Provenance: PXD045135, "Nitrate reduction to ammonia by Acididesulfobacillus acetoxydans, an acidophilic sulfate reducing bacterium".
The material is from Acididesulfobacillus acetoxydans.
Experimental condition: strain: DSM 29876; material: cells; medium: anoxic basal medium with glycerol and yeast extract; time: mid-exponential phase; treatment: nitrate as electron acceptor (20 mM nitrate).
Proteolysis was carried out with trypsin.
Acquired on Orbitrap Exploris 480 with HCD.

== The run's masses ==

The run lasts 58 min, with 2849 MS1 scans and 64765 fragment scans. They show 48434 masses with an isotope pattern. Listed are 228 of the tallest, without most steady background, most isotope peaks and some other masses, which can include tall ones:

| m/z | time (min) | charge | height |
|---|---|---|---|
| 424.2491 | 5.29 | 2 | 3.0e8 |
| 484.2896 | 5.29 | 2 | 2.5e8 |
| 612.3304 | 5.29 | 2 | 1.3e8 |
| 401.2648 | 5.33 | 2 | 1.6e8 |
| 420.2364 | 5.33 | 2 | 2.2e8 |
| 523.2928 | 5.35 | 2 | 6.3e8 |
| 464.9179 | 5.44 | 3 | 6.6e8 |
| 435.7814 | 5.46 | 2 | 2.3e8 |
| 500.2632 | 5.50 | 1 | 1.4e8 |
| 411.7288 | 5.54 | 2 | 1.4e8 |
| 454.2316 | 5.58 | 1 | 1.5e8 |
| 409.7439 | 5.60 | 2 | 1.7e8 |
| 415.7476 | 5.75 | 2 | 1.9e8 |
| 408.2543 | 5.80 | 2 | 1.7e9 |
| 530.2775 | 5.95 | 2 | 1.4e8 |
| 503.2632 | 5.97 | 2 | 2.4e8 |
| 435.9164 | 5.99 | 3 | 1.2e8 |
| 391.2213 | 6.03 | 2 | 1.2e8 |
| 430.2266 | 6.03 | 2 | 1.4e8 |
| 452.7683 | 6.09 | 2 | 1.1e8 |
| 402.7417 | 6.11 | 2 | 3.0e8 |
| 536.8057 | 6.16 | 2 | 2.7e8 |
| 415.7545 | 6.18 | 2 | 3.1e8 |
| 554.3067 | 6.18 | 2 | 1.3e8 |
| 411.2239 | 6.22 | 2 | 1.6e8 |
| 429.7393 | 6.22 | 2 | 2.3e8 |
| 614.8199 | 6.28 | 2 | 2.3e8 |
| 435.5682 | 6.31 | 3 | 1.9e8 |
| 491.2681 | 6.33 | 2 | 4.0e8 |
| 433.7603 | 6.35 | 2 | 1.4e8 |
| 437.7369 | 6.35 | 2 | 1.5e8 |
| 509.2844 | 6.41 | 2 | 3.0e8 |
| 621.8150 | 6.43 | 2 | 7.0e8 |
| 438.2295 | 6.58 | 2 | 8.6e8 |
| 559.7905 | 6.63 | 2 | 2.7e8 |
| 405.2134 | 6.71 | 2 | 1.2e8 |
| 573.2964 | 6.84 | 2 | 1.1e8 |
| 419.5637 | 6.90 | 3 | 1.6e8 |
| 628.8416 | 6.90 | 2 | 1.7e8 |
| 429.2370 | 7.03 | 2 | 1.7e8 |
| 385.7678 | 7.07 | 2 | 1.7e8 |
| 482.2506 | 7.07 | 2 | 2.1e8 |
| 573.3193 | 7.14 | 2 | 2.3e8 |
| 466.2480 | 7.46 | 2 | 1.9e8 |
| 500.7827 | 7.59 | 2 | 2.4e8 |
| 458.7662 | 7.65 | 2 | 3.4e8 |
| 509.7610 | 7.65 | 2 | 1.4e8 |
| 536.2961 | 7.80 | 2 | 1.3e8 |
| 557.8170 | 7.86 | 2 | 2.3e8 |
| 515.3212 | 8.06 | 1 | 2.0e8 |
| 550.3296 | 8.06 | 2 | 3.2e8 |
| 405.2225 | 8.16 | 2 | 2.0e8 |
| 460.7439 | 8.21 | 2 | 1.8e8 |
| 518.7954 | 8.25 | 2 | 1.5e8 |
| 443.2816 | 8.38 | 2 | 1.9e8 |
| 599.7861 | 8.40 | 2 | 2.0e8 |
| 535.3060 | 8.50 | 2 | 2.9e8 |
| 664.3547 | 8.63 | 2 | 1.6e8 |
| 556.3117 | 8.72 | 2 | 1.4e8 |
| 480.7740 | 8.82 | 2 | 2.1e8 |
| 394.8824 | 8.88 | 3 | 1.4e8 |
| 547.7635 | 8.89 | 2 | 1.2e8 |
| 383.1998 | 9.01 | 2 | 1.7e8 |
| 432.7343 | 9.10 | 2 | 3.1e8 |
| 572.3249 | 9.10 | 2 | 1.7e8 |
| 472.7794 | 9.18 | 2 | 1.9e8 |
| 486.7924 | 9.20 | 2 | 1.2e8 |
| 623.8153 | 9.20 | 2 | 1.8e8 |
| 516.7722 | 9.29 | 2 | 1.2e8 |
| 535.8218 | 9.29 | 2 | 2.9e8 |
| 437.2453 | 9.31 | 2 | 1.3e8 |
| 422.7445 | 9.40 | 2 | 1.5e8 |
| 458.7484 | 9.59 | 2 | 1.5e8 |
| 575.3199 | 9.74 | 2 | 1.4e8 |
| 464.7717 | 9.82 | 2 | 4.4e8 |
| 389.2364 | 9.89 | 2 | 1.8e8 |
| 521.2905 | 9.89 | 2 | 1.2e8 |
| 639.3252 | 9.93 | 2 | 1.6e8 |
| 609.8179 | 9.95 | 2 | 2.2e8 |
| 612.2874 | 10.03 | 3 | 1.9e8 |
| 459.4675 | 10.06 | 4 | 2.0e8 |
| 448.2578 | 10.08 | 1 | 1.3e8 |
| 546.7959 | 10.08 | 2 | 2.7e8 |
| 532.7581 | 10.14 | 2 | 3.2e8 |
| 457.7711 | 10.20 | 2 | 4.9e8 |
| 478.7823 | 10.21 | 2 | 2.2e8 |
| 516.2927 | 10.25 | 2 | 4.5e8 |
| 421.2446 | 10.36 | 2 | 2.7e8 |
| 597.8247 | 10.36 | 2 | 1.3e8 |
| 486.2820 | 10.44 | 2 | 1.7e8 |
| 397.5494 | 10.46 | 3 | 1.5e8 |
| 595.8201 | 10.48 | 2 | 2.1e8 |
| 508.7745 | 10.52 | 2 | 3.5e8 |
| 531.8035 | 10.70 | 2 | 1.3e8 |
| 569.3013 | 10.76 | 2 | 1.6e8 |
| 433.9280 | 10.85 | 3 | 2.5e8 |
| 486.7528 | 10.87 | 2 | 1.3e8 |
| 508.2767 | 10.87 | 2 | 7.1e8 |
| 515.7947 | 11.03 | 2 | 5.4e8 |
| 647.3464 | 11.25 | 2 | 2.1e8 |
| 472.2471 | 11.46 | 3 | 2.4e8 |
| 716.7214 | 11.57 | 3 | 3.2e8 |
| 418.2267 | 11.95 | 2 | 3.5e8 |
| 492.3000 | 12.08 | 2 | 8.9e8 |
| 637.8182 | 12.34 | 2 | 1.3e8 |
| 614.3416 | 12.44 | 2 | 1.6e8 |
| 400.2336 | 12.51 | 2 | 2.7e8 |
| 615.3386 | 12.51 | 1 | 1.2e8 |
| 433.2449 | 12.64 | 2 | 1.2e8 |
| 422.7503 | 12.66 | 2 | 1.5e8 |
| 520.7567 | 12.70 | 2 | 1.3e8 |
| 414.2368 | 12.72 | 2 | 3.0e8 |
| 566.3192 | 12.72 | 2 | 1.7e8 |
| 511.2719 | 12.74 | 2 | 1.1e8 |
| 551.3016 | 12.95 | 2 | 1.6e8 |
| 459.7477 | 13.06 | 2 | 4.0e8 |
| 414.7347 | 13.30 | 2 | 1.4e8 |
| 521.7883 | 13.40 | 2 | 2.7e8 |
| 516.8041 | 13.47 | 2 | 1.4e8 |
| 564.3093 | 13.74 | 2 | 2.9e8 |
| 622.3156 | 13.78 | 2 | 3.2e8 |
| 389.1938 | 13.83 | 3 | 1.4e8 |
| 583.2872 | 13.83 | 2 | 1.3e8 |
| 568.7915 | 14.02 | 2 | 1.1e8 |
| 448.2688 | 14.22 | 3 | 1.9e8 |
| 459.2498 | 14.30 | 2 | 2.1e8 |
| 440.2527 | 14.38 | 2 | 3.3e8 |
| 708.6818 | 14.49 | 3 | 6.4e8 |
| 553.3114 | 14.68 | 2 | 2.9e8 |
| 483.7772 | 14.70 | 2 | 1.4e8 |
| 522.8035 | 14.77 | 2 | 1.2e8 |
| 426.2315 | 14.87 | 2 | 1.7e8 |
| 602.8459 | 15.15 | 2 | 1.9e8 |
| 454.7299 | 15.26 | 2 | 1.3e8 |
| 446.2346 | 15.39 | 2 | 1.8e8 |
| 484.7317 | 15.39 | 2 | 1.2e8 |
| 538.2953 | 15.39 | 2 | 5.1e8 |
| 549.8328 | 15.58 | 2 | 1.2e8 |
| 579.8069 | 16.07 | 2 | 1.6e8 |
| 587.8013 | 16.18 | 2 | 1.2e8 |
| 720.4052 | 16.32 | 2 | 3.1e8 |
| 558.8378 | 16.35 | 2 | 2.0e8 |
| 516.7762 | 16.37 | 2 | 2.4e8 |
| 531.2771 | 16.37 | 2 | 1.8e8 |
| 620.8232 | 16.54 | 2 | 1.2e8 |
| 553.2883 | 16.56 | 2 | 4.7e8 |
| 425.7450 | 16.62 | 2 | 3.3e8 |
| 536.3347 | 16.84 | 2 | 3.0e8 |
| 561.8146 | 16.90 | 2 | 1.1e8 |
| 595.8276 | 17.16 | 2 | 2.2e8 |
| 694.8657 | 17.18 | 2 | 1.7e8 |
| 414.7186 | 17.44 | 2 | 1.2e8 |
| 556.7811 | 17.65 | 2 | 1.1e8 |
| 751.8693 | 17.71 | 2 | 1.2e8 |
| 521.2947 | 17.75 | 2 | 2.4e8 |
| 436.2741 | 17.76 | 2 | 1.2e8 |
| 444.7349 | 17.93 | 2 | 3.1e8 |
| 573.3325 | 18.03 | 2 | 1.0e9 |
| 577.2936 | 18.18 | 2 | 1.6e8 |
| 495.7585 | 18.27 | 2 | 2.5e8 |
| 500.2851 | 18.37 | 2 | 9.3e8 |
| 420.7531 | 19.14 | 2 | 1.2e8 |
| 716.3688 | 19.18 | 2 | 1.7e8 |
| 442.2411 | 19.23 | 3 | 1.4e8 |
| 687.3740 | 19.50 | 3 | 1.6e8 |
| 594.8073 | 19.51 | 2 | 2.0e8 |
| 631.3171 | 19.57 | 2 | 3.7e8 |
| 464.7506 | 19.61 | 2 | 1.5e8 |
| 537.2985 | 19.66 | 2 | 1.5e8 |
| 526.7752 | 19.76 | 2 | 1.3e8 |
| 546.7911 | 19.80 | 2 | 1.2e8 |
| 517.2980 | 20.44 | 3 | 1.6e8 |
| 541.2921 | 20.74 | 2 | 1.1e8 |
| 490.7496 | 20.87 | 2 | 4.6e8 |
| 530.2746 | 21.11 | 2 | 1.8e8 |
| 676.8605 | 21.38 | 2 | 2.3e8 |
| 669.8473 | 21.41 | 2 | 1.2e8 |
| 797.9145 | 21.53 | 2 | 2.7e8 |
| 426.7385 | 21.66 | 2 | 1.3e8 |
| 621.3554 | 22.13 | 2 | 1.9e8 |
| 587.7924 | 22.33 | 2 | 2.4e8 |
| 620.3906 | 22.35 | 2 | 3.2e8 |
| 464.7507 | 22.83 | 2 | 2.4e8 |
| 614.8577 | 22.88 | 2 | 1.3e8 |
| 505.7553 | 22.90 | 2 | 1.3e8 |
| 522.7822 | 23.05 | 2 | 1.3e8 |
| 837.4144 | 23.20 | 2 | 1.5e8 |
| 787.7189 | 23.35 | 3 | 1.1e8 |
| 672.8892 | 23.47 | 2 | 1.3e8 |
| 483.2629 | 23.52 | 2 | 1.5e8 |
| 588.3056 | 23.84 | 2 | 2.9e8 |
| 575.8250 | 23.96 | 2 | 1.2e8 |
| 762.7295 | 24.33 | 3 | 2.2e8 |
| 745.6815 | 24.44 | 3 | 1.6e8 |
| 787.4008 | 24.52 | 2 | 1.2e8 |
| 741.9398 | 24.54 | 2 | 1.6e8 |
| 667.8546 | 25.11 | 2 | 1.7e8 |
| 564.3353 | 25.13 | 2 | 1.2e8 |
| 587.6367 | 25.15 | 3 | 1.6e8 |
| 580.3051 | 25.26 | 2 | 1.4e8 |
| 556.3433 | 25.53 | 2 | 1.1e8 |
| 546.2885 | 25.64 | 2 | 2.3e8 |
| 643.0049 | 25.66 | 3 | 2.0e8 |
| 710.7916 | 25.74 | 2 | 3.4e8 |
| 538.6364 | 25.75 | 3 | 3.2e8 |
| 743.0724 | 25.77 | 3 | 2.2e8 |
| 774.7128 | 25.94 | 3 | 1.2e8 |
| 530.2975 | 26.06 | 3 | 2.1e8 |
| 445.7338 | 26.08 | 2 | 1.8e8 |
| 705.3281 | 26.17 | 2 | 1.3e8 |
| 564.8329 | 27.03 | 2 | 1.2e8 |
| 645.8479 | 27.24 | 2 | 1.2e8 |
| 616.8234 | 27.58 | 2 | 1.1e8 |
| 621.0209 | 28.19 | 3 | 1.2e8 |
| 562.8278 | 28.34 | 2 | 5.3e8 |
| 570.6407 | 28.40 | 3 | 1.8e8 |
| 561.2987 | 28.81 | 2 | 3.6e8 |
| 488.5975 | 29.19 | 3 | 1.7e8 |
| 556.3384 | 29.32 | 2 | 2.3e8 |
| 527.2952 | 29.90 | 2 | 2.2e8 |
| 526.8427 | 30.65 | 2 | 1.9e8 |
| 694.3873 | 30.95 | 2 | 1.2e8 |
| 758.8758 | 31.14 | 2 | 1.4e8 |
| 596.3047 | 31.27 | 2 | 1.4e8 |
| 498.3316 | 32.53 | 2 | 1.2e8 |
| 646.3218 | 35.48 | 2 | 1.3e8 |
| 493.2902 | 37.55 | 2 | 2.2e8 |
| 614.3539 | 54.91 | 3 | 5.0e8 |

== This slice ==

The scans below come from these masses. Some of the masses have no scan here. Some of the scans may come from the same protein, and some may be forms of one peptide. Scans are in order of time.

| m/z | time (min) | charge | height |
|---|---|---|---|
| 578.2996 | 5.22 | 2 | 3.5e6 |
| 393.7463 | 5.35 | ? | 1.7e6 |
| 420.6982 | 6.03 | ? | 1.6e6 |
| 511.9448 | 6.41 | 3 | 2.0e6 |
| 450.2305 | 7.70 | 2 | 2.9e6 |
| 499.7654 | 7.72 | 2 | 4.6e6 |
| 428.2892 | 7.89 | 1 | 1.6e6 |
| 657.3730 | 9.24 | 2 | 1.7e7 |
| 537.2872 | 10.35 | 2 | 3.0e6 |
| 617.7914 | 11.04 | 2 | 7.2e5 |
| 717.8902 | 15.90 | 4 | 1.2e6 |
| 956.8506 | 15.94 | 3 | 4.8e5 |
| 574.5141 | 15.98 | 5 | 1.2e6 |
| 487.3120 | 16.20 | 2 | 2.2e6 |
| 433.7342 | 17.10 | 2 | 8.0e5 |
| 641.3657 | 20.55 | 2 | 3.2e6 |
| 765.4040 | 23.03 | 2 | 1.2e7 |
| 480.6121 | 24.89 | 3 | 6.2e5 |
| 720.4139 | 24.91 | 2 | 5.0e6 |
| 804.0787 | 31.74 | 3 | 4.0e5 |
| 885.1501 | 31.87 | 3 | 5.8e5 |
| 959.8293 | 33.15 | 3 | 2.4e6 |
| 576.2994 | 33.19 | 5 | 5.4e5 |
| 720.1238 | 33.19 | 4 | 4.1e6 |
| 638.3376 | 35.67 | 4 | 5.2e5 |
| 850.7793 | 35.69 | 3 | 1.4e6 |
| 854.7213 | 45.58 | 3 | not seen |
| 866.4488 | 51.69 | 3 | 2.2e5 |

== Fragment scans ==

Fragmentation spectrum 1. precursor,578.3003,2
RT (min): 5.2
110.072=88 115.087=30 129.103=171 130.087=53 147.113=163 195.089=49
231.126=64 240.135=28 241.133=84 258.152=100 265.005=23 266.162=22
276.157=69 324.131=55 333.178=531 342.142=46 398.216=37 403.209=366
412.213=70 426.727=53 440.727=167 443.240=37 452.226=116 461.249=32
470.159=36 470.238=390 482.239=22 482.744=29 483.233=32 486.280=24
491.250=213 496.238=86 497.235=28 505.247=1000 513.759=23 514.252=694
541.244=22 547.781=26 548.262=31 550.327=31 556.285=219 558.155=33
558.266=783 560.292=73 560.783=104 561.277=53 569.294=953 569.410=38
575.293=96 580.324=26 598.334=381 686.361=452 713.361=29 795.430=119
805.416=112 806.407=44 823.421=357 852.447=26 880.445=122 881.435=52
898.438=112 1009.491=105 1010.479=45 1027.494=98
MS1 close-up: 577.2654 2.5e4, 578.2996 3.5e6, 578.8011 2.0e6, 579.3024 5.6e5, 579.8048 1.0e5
ID: TRANDKHGEK
Posterior probability: 99%
Assigned peaks: {"147.113": "y(1)", "276.157": "y(2)", "333.178": "y(3)", "470.238": "y(4)", "598.334": "y(5)", "713.361": "y(6)", "898.438": "y(8)", "443.240": "b(4)", "558.266": "b(5)", "686.361": "b(6)", "823.421": "b(7)", "412.213": "b(7)++", "880.445": "b(8)", "440.727": "b(8)++", "1009.491": "b(9)", "505.247": "b(9)++", "129.103": "y(1)-H2O", "130.087": "y(1)-NH3", "452.226": "y(4)-H2O", "580.324": "y(5)-H2O", "241.133": "b(2)-NH3", "541.244": "b(5)-NH3", "805.416": "b(7)-H2O", "403.209": "b(7)-H2O++", "496.238": "b(9)-H2O++", "795.430": "a(7)", "852.447": "a(8)", "569.294": "parent-H2O++", "195.089": "internal HG", "266.162": "internal KH", "324.131": "internal HGE", "110.072": "Imm-H"}

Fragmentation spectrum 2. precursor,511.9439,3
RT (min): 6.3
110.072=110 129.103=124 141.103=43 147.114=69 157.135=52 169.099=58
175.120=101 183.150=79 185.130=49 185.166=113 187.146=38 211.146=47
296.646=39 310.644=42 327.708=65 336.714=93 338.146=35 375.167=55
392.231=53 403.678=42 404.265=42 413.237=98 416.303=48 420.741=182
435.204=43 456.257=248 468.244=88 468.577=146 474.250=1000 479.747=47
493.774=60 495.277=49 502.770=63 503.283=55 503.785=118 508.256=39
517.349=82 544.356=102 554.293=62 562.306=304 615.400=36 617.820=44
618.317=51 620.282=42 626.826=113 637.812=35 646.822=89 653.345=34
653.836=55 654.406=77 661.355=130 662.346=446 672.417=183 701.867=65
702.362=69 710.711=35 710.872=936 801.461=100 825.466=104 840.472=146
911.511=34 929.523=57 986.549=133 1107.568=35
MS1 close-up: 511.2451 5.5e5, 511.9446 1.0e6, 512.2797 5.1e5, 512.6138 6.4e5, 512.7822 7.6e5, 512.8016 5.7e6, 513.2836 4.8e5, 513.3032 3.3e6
ID: LPAEHGQEGAQLRK
Posterior probability: 99%
Assigned peaks: {"147.114": "y(1)", "416.303": "y(3)", "544.356": "y(4)", "615.400": "y(5)", "672.417": "y(6)", "336.714": "y(6)++", "801.461": "y(7)", "929.523": "y(8)", "986.549": "y(9)", "493.774": "y(9)++", "562.306": "y(10)++", "626.826": "y(11)++", "662.346": "y(12)++", "710.872": "y(13)++", "474.250": "y(13)+++", "211.146": "b(2)", "129.103": "y(1)-H2O", "392.231": "y(7)-H2O++", "911.511": "y(8)-H2O", "456.257": "y(8)-H2O++", "617.820": "y(11)-H2O++", "618.317": "y(11)-NH3++", "653.345": "y(12)-H2O++", "653.836": "y(12)-NH3++", "701.867": "y(13)-H2O++", "702.362": "y(13)-NH3++", "183.150": "a(2)", "141.103": "internal PA-CO", "169.099": "internal PA", "338.146": "internal AEH", "435.204": "internal PAEH", "620.282": "internal PAEHGQ", "110.072": "Imm-H"}

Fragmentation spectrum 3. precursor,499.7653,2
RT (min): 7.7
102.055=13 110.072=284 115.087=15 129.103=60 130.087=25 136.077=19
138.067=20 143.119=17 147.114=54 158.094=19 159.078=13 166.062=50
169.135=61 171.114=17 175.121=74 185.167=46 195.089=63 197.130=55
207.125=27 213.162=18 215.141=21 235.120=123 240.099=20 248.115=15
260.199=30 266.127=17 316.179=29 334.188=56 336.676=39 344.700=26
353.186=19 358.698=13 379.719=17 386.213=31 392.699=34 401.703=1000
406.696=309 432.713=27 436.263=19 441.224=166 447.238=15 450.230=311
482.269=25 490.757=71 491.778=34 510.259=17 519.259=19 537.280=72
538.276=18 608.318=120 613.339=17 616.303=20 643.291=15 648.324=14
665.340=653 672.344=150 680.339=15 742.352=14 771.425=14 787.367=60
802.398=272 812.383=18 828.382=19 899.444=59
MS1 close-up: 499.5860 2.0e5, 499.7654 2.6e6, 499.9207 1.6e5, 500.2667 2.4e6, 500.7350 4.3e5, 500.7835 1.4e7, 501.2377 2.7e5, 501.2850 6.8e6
ID: VPHGAGFGTR
Posterior probability: 99%
Assigned peaks: {"175.121": "y(1)", "537.280": "y(5)", "608.318": "y(6)", "665.340": "y(7)", "802.398": "y(8)", "401.703": "y(8)++", "899.444": "y(9)", "450.230": "y(9)++", "197.130": "b(2)", "334.188": "b(3)", "158.094": "y(1)-NH3", "392.699": "y(8)-H2O++", "441.224": "y(9)-H2O++", "316.179": "b(3)-H2O", "648.324": "b(7)-H2O", "169.135": "a(2)", "490.757": "parent-H2O++", "159.078": "internal GT", "195.089": "internal HG", "207.125": "internal PH-CO", "235.120": "internal PH", "266.127": "internal HGA", "110.072": "Imm-H"}

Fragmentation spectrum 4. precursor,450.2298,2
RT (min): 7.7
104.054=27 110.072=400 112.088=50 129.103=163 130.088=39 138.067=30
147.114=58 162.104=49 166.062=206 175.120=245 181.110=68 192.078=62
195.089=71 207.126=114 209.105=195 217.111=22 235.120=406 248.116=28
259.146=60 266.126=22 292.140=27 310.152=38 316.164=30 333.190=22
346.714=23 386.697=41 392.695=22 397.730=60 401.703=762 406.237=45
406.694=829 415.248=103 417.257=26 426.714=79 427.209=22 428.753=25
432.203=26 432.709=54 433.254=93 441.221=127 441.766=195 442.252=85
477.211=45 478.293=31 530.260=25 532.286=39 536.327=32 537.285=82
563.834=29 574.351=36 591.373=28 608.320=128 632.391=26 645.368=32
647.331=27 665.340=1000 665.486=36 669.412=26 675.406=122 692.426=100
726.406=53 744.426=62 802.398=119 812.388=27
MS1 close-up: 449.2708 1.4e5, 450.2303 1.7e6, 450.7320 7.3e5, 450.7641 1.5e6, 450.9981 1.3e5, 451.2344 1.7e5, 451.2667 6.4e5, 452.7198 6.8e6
Against scan 3, the neutral mass is about 99.07 Da lighter. The two peak together, so the shorter may have broken off the longer in the ion source. Recurring here: that scan's y(1), y(5), y(6), y(7), y(8) and y(8)++. Shifted by that mass: scan 3's b(3) to 235.120 (b(2) here).
ID: PHGAGFGTR
Posterior probability: 99%
Assigned peaks: {"175.120": "y(1)", "333.190": "y(3)", "537.285": "y(5)", "608.320": "y(6)", "665.340": "y(7)", "802.398": "y(8)", "401.703": "y(8)++", "235.120": "b(2)", "292.140": "b(3)", "316.164": "y(3)-NH3", "647.331": "y(7)-H2O", "392.695": "y(8)-H2O++", "217.111": "b(2)-H2O", "207.126": "a(2)", "441.221": "parent-H2O++", "195.089": "internal HG", "266.126": "internal HGA", "110.072": "Imm-H", "112.088": "Imm-R-NH3"}

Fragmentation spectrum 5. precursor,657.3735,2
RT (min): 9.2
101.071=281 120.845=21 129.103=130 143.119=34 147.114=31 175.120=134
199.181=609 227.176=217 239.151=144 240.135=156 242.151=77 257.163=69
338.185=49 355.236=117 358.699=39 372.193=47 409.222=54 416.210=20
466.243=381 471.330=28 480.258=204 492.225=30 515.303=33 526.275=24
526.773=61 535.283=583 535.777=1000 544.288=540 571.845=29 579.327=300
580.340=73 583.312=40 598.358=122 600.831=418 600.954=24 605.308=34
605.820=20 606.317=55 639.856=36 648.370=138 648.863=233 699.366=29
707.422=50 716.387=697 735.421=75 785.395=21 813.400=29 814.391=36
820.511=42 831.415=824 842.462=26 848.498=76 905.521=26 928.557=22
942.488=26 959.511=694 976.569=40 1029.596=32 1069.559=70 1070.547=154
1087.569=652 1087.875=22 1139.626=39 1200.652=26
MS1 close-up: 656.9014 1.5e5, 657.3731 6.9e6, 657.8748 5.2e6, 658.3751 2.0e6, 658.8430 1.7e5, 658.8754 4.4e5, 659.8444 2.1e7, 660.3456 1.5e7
ID: LIQKN[Deamidated]HLGAYR
Posterior probability: 99%
Assigned peaks: {"175.120": "y(1)", "338.185": "y(2)", "409.222": "y(3)", "466.243": "y(4)", "579.327": "y(5)", "716.387": "y(6)", "358.699": "y(6)++", "831.415": "y(7)", "416.210": "y(7)++", "959.511": "y(8)", "480.258": "y(8)++", "1087.569": "y(9)", "544.288": "y(9)++", "1200.652": "y(10)", "600.831": "y(10)++", "227.176": "b(2)", "355.236": "b(3)", "598.358": "b(5)", "735.421": "b(6)", "848.498": "b(7)", "905.521": "b(8)", "976.569": "b(9)", "1139.626": "b(10)", "699.366": "y(6)-NH3", "814.391": "y(7)-NH3", "942.488": "y(8)-NH3", "1070.547": "y(9)-NH3", "535.777": "y(9)-NH3++", "199.181": "a(2)", "707.422": "a(6)", "820.511": "a(7)", "648.370": "parent-H2O++", "648.863": "parent-NH3++", "242.151": "internal IQ", "257.163": "internal QK", "372.193": "internal QKN[Deamidated]", "101.071": "Imm-Q"}

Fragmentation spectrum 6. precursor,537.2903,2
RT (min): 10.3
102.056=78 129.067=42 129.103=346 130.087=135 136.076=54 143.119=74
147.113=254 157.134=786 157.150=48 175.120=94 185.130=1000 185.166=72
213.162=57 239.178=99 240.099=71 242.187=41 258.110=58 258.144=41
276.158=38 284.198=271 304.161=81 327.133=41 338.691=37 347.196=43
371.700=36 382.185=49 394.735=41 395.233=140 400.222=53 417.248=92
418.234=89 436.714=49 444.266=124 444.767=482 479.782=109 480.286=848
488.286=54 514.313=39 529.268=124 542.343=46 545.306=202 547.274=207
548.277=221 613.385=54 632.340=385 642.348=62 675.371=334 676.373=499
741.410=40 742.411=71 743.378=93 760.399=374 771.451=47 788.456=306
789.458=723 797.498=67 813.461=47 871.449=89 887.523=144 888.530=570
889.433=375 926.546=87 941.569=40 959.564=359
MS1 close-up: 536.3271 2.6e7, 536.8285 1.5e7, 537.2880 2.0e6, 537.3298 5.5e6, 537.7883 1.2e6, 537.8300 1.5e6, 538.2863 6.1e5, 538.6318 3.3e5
ID: ALEQSGALER
Posterior probability: 90%
Assigned peaks: {"175.120": "y(1)", "304.161": "y(2)", "417.248": "y(3)", "488.286": "y(4)", "545.306": "y(5)", "632.340": "y(6)", "760.399": "y(7)", "185.130": "b(2)", "529.268": "b(5)", "400.222": "y(3)-NH3", "743.378": "y(7)-NH3", "371.700": "y(7)-H2O++", "436.714": "y(8)-NH3++", "157.134": "a(2)", "102.056": "Imm-E"}

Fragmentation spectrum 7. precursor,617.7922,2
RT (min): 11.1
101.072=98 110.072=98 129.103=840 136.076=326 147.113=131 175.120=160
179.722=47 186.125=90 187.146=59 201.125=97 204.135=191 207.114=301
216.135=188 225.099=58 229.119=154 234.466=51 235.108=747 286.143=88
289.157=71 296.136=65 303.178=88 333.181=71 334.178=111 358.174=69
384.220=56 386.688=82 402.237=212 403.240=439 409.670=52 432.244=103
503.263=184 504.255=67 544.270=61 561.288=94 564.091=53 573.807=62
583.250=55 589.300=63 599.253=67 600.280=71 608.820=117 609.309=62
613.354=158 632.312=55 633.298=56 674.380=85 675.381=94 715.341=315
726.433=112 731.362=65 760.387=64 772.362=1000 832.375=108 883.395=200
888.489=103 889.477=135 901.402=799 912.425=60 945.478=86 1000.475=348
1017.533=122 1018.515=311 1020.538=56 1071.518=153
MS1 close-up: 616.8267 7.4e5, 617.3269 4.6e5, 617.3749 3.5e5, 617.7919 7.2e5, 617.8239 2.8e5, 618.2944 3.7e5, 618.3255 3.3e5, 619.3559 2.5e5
ID: YAVEGPDAEQR
Posterior probability: 99%
Assigned peaks: {"175.120": "y(1)", "303.178": "y(2)", "503.263": "y(4)", "715.341": "y(6)", "358.174": "y(6)++", "772.362": "y(7)", "386.688": "y(7)++", "901.402": "y(8)", "1000.475": "y(9)", "1071.518": "y(10)", "235.108": "b(2)", "334.178": "b(3)", "600.280": "y(5)-H2O", "883.395": "y(8)-H2O", "207.114": "a(2)", "201.125": "internal VE-CO", "229.119": "internal VE", "286.143": "internal VEG", "101.072": "Imm-Q", "136.076": "Imm-Y"}
Probably co-isolated: SKEDVIEVEGK, charge 2, m/z 616.83; its peaks: y(1) 147.113, y(2) 204.135, b(2) 216.135, y(3) 333.181, y(4) 432.244, y(5) 561.288, y(6) 674.380

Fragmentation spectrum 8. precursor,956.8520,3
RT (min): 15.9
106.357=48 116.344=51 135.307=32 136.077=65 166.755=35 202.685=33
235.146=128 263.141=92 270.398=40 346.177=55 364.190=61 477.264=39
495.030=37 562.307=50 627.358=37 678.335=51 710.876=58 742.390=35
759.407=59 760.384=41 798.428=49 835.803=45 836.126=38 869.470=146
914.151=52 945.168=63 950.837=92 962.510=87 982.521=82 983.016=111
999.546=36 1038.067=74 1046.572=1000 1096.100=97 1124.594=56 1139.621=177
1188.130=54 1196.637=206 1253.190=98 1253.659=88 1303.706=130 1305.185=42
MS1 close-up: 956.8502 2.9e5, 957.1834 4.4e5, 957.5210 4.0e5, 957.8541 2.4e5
ID: YVTLNSVPAPHRLPAEHGQEGAQLRK
Posterior probability: 90%
Assigned peaks: {"562.307": "y(10)++", "710.876": "y(13)++", "962.510": "y(17)++", "1046.572": "y(19)++", "1096.100": "y(20)++", "1139.621": "y(21)++", "1196.637": "y(22)++", "1253.190": "y(23)++", "1303.706": "y(24)++", "869.470": "y(24)+++", "263.141": "b(2)", "364.190": "b(3)", "477.264": "b(4)", "1038.067": "y(19)-NH3++", "1188.130": "y(22)-NH3++", "346.177": "b(3)-H2O", "759.407": "b(7)-H2O", "760.384": "b(7)-NH3", "235.146": "a(2)", "950.837": "parent-H2O+++", "136.077": "Imm-Y"}

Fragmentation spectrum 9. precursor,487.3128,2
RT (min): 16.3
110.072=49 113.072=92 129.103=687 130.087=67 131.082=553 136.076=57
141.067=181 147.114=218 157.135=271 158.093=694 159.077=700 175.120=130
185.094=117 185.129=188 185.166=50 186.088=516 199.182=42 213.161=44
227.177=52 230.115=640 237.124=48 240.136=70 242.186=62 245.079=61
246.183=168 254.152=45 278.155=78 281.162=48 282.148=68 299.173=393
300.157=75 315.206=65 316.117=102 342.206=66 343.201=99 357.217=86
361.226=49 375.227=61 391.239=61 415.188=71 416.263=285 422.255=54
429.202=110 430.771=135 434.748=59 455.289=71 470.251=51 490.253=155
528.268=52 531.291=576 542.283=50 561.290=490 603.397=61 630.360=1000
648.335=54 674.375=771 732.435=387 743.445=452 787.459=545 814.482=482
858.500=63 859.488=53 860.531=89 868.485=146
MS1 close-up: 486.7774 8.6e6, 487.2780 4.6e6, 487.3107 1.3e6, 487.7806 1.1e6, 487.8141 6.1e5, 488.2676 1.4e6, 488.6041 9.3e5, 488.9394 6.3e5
ID: LKEVILMK
Posterior probability: 90%
Assigned peaks: {"147.114": "y(1)", "278.155": "y(2)", "391.239": "y(3)", "603.397": "y(5)", "732.435": "y(6)", "860.531": "y(7)", "430.771": "y(7)++", "242.186": "b(2)", "129.103": "y(1)-H2O", "130.087": "y(1)-NH3", "422.255": "y(7)-NH3++"}
Probably co-isolated: SAALVDIQR, charge 2, m/z 486.78; its peaks: b(2) 159.077, y(1) 175.120, b(3) 230.115, b(4) 343.201, y(3) 416.263, y(4) 531.291, y(5) 630.360, y(6) 743.445, y(7) 814.482

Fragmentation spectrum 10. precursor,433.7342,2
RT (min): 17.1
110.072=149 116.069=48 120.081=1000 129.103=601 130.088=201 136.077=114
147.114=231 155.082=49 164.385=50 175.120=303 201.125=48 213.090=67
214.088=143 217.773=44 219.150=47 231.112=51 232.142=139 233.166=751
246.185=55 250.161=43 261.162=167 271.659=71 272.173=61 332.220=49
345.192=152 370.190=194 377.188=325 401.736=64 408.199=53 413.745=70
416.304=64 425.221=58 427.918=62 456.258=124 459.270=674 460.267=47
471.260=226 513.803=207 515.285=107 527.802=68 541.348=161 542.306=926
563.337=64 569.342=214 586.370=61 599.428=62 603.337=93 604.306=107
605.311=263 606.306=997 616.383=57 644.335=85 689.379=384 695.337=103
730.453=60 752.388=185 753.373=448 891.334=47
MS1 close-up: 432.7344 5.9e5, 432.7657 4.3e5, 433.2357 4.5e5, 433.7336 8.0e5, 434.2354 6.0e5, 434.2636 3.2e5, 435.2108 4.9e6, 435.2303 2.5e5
ID: LFM[Oxidation]NIGR
Posterior probability: 99%
Assigned peaks: {"175.120": "y(1)", "232.142": "y(2)", "459.270": "y(4)", "606.306": "y(5)", "753.373": "y(6)", "377.188": "y(6)++", "261.162": "b(2)", "408.199": "b(3)", "542.306": "y(5)-CH4SO", "689.379": "y(6)-CH4SO", "345.192": "y(6)-CH4SO++", "233.166": "a(2)", "401.736": "parent-CH4SO++", "425.221": "parent-NH3++", "120.081": "Imm-F"}

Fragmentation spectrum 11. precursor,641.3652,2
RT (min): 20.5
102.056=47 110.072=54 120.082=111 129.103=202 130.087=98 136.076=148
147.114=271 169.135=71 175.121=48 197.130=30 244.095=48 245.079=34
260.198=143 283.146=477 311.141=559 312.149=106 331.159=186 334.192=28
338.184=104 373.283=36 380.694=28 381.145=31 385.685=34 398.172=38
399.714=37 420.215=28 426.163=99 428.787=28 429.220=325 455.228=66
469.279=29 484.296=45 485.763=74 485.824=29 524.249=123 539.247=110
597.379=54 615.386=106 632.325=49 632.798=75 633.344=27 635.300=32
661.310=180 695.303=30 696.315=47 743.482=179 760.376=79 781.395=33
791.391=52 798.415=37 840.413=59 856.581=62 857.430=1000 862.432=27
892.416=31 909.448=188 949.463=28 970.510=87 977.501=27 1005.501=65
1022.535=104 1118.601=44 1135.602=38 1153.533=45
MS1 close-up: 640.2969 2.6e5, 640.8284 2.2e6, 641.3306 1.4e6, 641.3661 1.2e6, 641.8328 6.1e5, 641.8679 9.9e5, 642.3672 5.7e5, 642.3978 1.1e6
ID: [Gln->pyro-Glu]-QAENLKNQLIK
Posterior probability: 99%
Assigned peaks: {"147.114": "y(1)", "260.198": "y(2)", "373.283": "y(3)", "615.386": "y(5)", "743.482": "y(6)", "428.787": "y(7)++", "426.163": "b(4)", "539.247": "b(5)", "781.395": "b(7)", "909.448": "b(8)", "455.228": "b(8)++", "1022.535": "b(9)", "129.103": "y(1)-H2O", "130.087": "y(1)-NH3", "892.416": "b(8)-NH3", "1005.501": "b(9)-NH3", "398.172": "a(4)", "469.279": "internal NQLI", "102.056": "Imm-E"}
Probably co-isolated: YFIPVHGEYR, charge 2, m/z 640.83; its peaks: y(1) 175.121, b(2) 311.141, y(2) 338.184, y(4) 524.249, y(5) 661.310, y(6) 760.376, y(7) 857.430, y(8) 970.510

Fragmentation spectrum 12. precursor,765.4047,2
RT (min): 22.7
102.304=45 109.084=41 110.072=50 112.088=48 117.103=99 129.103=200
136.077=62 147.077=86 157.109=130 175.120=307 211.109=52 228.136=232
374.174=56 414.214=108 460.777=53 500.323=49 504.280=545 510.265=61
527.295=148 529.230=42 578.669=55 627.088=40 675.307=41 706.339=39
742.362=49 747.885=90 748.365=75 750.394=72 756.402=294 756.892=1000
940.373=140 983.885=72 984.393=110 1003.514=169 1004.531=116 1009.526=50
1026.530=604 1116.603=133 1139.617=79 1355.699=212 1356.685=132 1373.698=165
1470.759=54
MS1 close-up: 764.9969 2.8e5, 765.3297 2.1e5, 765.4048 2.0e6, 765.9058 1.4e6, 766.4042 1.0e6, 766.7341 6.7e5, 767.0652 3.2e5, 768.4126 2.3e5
ID: RQELPSLSDISER
Posterior probability: 99%
Assigned peaks: {"175.120": "y(1)", "504.280": "y(4)", "706.339": "y(6)", "1003.514": "y(9)", "1116.603": "y(10)", "1373.698": "y(12)", "414.214": "b(3)", "527.295": "b(4)", "1026.530": "b(9)", "1139.617": "b(10)", "1355.699": "b(12)", "157.109": "y(1)-H2O", "374.174": "y(3)-NH3", "1356.685": "y(12)-NH3", "510.265": "b(4)-NH3", "756.402": "parent-H2O++", "756.892": "parent-NH3++", "112.088": "Imm-R-NH3"}

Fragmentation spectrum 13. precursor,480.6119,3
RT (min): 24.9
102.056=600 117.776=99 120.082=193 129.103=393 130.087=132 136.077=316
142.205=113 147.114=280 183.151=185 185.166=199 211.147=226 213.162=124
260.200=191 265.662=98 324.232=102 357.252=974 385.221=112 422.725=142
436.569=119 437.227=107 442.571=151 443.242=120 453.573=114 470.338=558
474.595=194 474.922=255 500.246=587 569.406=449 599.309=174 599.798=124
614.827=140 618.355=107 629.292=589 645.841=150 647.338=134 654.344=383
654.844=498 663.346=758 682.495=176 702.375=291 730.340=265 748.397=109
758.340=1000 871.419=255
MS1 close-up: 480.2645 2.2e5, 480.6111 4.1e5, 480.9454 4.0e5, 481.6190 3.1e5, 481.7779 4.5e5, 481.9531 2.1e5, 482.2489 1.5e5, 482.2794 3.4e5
ID: RVEDEELVLPLK
Posterior probability: 99%
Assigned peaks: {"147.114": "y(1)", "260.200": "y(2)", "357.252": "y(3)", "470.338": "y(4)", "569.406": "y(5)", "682.495": "y(6)", "385.221": "b(3)", "500.246": "b(4)", "629.292": "b(5)", "758.340": "b(6)", "871.419": "b(7)", "129.103": "y(1)-H2O", "130.087": "y(1)-NH3", "120.082": "b(2)-NH3++", "730.340": "a(6)", "183.151": "internal LP-CO", "185.166": "internal LV-CO", "211.147": "internal LP", "213.162": "internal LV", "324.232": "internal LPL", "102.056": "Imm-E"}

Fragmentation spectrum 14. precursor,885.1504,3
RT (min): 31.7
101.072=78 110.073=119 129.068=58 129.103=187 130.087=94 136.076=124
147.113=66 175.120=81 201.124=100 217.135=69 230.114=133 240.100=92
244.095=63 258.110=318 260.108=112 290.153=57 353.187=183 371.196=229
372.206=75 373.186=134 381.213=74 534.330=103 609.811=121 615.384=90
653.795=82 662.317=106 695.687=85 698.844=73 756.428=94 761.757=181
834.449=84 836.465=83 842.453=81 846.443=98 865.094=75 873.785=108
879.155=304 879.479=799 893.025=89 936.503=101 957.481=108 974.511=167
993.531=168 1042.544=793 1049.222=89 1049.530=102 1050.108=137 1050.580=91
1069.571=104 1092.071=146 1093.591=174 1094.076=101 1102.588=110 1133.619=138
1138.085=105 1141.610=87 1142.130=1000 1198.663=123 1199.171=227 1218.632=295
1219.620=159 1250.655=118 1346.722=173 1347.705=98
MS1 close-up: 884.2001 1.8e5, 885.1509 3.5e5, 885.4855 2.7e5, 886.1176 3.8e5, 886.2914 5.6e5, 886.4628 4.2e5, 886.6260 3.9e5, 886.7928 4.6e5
ID: QELPSLSDISERQAENLKNQLIK
Posterior probability: 90%
Assigned peaks: {"147.113": "y(1)", "615.384": "y(5)", "993.531": "y(17)++", "1093.591": "y(19)++", "1142.130": "y(20)++", "1198.663": "y(21)++", "258.110": "b(2)", "371.196": "b(3)", "129.103": "y(1)-H2O", "130.087": "y(1)-NH3", "1133.619": "y(20)-NH3++", "240.100": "b(2)-H2O", "353.187": "b(3)-H2O", "101.072": "a(1)", "230.114": "a(2)", "879.155": "parent-H2O+++", "879.479": "parent-NH3+++", "373.186": "internal SER", "1199.171": "y(21)++ 13C"}

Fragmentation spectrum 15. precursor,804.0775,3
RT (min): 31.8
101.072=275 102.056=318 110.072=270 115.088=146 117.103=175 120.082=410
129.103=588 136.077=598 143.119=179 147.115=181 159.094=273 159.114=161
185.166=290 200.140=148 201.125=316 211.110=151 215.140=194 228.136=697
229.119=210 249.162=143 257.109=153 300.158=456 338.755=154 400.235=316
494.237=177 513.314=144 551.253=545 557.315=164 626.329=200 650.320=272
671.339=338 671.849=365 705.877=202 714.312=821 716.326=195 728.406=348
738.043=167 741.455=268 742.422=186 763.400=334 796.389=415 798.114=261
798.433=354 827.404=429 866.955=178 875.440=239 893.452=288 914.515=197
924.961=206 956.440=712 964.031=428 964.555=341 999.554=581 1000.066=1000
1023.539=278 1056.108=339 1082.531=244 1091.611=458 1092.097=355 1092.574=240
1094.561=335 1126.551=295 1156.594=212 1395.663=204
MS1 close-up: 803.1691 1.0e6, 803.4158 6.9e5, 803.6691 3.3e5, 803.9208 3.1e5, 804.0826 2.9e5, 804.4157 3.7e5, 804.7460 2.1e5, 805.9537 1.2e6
ID: VQTVKEWLGDQGLEIYGAM[Oxidation]EK
Posterior probability: 99%
Assigned peaks: {"147.115": "y(1)", "494.237": "y(4)", "551.253": "y(5)", "714.312": "y(6)", "827.404": "y(7)", "956.440": "y(8)", "1126.551": "y(10)", "228.136": "b(2)", "1156.594": "b(10)", "671.339": "b(12)++", "129.103": "y(1)-H2O", "650.320": "y(6)-CH4SO", "763.400": "y(7)-CH4SO", "211.110": "b(2)-NH3", "200.140": "a(2)", "300.158": "internal GLE", "557.315": "internal KEWL", "101.072": "Imm-Q", "102.056": "Imm-E", "136.077": "Imm-Y", "159.094": "Imm-W"}

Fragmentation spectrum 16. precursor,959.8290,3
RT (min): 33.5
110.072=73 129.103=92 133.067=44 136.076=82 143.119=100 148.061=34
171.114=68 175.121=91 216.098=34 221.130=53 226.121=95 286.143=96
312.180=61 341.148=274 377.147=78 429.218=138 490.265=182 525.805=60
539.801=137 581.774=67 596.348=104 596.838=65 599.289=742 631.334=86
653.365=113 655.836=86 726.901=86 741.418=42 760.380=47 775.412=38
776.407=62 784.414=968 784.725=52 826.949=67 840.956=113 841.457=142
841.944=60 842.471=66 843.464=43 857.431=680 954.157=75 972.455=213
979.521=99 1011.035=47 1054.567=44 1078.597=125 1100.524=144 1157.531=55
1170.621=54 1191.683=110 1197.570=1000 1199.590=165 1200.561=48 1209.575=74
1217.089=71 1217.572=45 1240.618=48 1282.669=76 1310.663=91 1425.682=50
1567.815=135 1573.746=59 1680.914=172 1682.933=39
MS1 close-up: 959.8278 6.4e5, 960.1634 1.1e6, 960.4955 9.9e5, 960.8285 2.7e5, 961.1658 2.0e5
ID: GLDIDKVTHVINFDIPQDPEGYVHR
Posterior probability: 99%
Assigned peaks: {"175.121": "y(1)", "312.180": "y(2)", "631.334": "y(5)", "760.380": "y(6)", "857.431": "y(7)", "429.218": "y(7)++", "972.455": "y(8)", "1100.524": "y(9)", "1197.570": "y(10)", "599.289": "y(10)++", "1310.663": "y(11)", "655.836": "y(11)++", "1425.682": "y(12)", "171.114": "b(2)", "286.143": "b(3)", "741.418": "b(7)", "842.471": "b(8)", "979.521": "b(9)", "490.265": "b(9)++", "1078.597": "b(10)", "539.801": "b(10)++", "1191.683": "b(11)", "596.348": "b(11)++", "653.365": "b(12)++", "726.901": "b(13)++", "1567.815": "b(14)", "784.414": "b(14)++", "1680.914": "b(15)", "840.956": "b(15)++", "1011.035": "b(18)++", "775.412": "b(14)-H2O++", "143.119": "a(2)", "954.157": "parent-NH3+++", "226.121": "internal PQ", "341.148": "internal PQD", "377.147": "internal NFD", "110.072": "Imm-H", "136.076": "Imm-Y", "841.457": "b(15)++ 13C"}

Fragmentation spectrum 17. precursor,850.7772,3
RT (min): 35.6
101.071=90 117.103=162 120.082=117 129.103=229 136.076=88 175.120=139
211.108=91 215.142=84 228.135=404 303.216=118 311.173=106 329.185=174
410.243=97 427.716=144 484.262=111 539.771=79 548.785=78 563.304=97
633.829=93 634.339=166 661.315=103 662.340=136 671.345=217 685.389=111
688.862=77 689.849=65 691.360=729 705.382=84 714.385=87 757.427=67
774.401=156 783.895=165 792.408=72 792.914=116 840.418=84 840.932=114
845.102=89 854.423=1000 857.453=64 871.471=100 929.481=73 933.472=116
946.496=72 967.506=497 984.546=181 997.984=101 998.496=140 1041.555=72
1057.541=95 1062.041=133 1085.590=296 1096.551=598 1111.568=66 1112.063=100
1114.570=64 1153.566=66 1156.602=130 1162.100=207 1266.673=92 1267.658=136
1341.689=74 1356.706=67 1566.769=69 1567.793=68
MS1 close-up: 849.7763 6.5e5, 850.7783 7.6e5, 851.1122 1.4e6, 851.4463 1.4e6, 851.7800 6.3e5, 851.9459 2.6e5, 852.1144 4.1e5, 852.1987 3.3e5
Against scan 15, the neutral mass is about 140.10 Da heavier. Recurring here: that scan's b(2), b(10) and b(12)++. Shifted by that mass: that scan's y(4) to 634.339 (y(5) here), y(5) to 691.360 (y(6) here), y(6) to 854.423 (y(7) here), y(7) to 967.506 (y(8) here), y(8) to 1096.551 (y(9) here).
ID: VQTVKEWLGDQGLEIYGAMEKR
Posterior probability: 99%
Assigned peaks: {"175.120": "y(1)", "303.216": "y(2)", "563.304": "y(4)", "634.339": "y(5)", "691.360": "y(6)", "854.423": "y(7)", "427.716": "y(7)++", "967.506": "y(8)", "484.262": "y(8)++", "1096.551": "y(9)", "548.785": "y(9)++", "1266.673": "y(11)", "633.829": "y(11)++", "1566.769": "y(14)", "783.895": "y(14)++", "840.418": "y(15)++", "933.472": "y(16)++", "997.984": "y(17)++", "1062.041": "y(18)++", "1111.568": "y(19)++", "1162.100": "y(20)++", "228.135": "b(2)", "329.185": "b(3)", "685.389": "b(6)", "871.471": "b(7)", "984.546": "b(8)", "1156.602": "b(10)", "1341.689": "b(12)", "671.345": "b(12)++", "792.408": "b(14)++", "539.771": "y(9)-H2O++", "688.862": "y(12)-H2O++", "1153.566": "y(20)-NH3++", "211.108": "b(2)-NH3", "311.173": "b(3)-H2O", "410.243": "b(4)-H2O", "1267.658": "b(11)-NH3", "662.340": "b(12)-H2O++", "845.102": "parent-NH3+++", "101.071": "Imm-Q", "136.076": "Imm-Y", "792.914": "b(14)++ 13C", "1112.063": "y(19)++ 13C"}

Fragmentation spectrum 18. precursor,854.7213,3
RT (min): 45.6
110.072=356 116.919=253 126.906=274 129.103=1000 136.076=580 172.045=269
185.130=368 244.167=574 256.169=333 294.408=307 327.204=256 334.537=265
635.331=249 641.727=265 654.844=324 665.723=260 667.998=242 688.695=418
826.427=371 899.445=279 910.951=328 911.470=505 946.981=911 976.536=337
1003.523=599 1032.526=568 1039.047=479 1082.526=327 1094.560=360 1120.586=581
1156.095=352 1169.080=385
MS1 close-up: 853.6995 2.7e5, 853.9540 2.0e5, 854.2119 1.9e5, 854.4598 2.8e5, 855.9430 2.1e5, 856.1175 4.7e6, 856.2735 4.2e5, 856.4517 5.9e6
ID: unassigned

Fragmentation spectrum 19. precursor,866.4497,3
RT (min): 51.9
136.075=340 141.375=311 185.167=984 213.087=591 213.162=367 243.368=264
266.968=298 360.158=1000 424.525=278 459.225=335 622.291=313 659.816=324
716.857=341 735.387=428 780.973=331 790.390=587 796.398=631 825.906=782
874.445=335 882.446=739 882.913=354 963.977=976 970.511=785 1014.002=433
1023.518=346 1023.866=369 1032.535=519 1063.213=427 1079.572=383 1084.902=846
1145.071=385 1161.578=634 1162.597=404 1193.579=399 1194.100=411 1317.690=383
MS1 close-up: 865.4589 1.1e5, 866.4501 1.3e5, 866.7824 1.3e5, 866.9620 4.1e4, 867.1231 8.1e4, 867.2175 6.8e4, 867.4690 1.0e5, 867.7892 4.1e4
ID: VLPDFVYLAFDGVESAEEAEKLR
Posterior probability: 90%
Assigned peaks: {"1032.535": "y(9)", "1161.578": "y(10)", "1317.690": "y(12)", "716.857": "y(13)++", "790.390": "y(14)++", "825.906": "y(15)++", "882.446": "y(16)++", "963.977": "y(17)++", "213.162": "b(2)", "185.167": "a(2)", "360.158": "internal PDF", "459.225": "internal PDFV", "622.291": "internal PDFVY", "136.075": "Imm-Y"}

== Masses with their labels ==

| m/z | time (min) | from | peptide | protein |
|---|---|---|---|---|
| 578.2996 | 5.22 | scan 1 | TRANDKHGEK | PSP1 C-terminal domain protein (A0A8S0XUY7) |
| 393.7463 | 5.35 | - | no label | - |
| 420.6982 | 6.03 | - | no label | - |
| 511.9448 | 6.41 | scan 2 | LPAEHGQEGAQLRK | accD |
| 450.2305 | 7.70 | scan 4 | PHGAGFGTR | PSP1 C-terminal domain protein (A0A8S0XUY7) |
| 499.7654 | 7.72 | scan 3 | VPHGAGFGTR | PSP1 C-terminal domain protein (A0A8S0XUY7) |
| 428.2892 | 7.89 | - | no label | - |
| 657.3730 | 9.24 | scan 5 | LIQKN[Deamidated]HLGAYR | ATP-dependent RNA helicase CshA (A0A8S0Y3W4) |
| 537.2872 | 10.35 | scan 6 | ALEQSGALER | Heptaprenyl diphosphate synthase component 2 (A0A8S0Y1Q2) |
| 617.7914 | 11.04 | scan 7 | YAVEGPDAEQR | ATP-dependent RNA helicase CshA (A0A8S0Y3W4) |
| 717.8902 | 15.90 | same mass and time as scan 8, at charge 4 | YVTLNSVPAPHRLPAEHGQEGAQLRK | accD |
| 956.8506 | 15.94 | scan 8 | YVTLNSVPAPHRLPAEHGQEGAQLRK | accD |
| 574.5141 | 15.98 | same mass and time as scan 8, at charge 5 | YVTLNSVPAPHRLPAEHGQEGAQLRK | accD |
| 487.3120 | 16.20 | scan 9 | LKEVILMK | rimM |
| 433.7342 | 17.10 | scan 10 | LFM[Oxidation]NIGR | ATP-dependent RNA helicase CshA (A0A8S0Y3W4) |
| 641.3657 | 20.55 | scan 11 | [Gln->pyro-Glu]-QAENLKNQLIK | ATP-dependent RNA helicase CshA (A0A8S0Y3W4) |
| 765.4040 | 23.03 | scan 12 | RQELPSLSDISER | ATP-dependent RNA helicase CshA (A0A8S0Y3W4) |
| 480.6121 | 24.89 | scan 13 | RVEDEELVLPLK | PSP1 C-terminal domain protein (A0A8S0XUY7) |
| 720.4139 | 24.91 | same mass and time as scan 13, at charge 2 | RVEDEELVLPLK | PSP1 C-terminal domain protein (A0A8S0XUY7) |
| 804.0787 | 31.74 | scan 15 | VQTVKEWLGDQGLEIYGAM[Oxidation]EK | Zinc- or iron-chelating domain containing protein (A0A8S0W1P0) |
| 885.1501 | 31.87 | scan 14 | QELPSLSDISERQAENLKNQLIK | ATP-dependent RNA helicase CshA (A0A8S0Y3W4) |
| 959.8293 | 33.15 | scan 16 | GLDIDKVTHVINFDIPQDPEGYVHR | ATP-dependent RNA helicase CshA (A0A8S0Y3W4) |
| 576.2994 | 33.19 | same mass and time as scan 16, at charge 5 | GLDIDKVTHVINFDIPQDPEGYVHR | ATP-dependent RNA helicase CshA (A0A8S0Y3W4) |
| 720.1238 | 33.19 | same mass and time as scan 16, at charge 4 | GLDIDKVTHVINFDIPQDPEGYVHR | ATP-dependent RNA helicase CshA (A0A8S0Y3W4) |
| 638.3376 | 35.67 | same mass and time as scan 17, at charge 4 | VQTVKEWLGDQGLEIYGAMEKR | Zinc- or iron-chelating domain containing protein (A0A8S0W1P0) |
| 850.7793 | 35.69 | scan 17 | VQTVKEWLGDQGLEIYGAMEKR | Zinc- or iron-chelating domain containing protein (A0A8S0W1P0) |
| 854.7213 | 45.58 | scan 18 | no label | - |
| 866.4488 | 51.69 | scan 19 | VLPDFVYLAFDGVESAEEAEKLR | rimM |

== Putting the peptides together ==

- Scans 1, 3, 4 and 13: 4 peptides of PSP1 C-terminal domain protein (DEACI_0501, A0A8S0XUY7). These scans cover residues 50-61 and 250-269 of its 330 residues.
- Scans 2 and 8: 2 peptides of Acetyl-coenzyme A carboxylase carboxyl transferase subunit beta (accD, A0A8S0X670). These scans cover residues 11-36 of its 305 residues.
- Scans 5, 7, 10, 11, 12, 14 and 16: 7 peptides of ATP-dependent RNA helicase CshA (DEACI_0370, A0A8S0Y3W4). These scans cover residues 309-333, 371-405, 427-437 and 457-463 of its 531 residues.
- Scans 9 and 19: 2 peptides of Ribosome maturation factor RimM (rimM, A0A8S0WHH7). These scans cover residues 34-41 and 55-77 of its 166 residues.
- Scans 15 and 17: 2 peptides of Zinc- or iron-chelating domain containing protein (DEACI_0274, A0A8S0W1P0). These scans cover residues 133-154 of its 241 residues.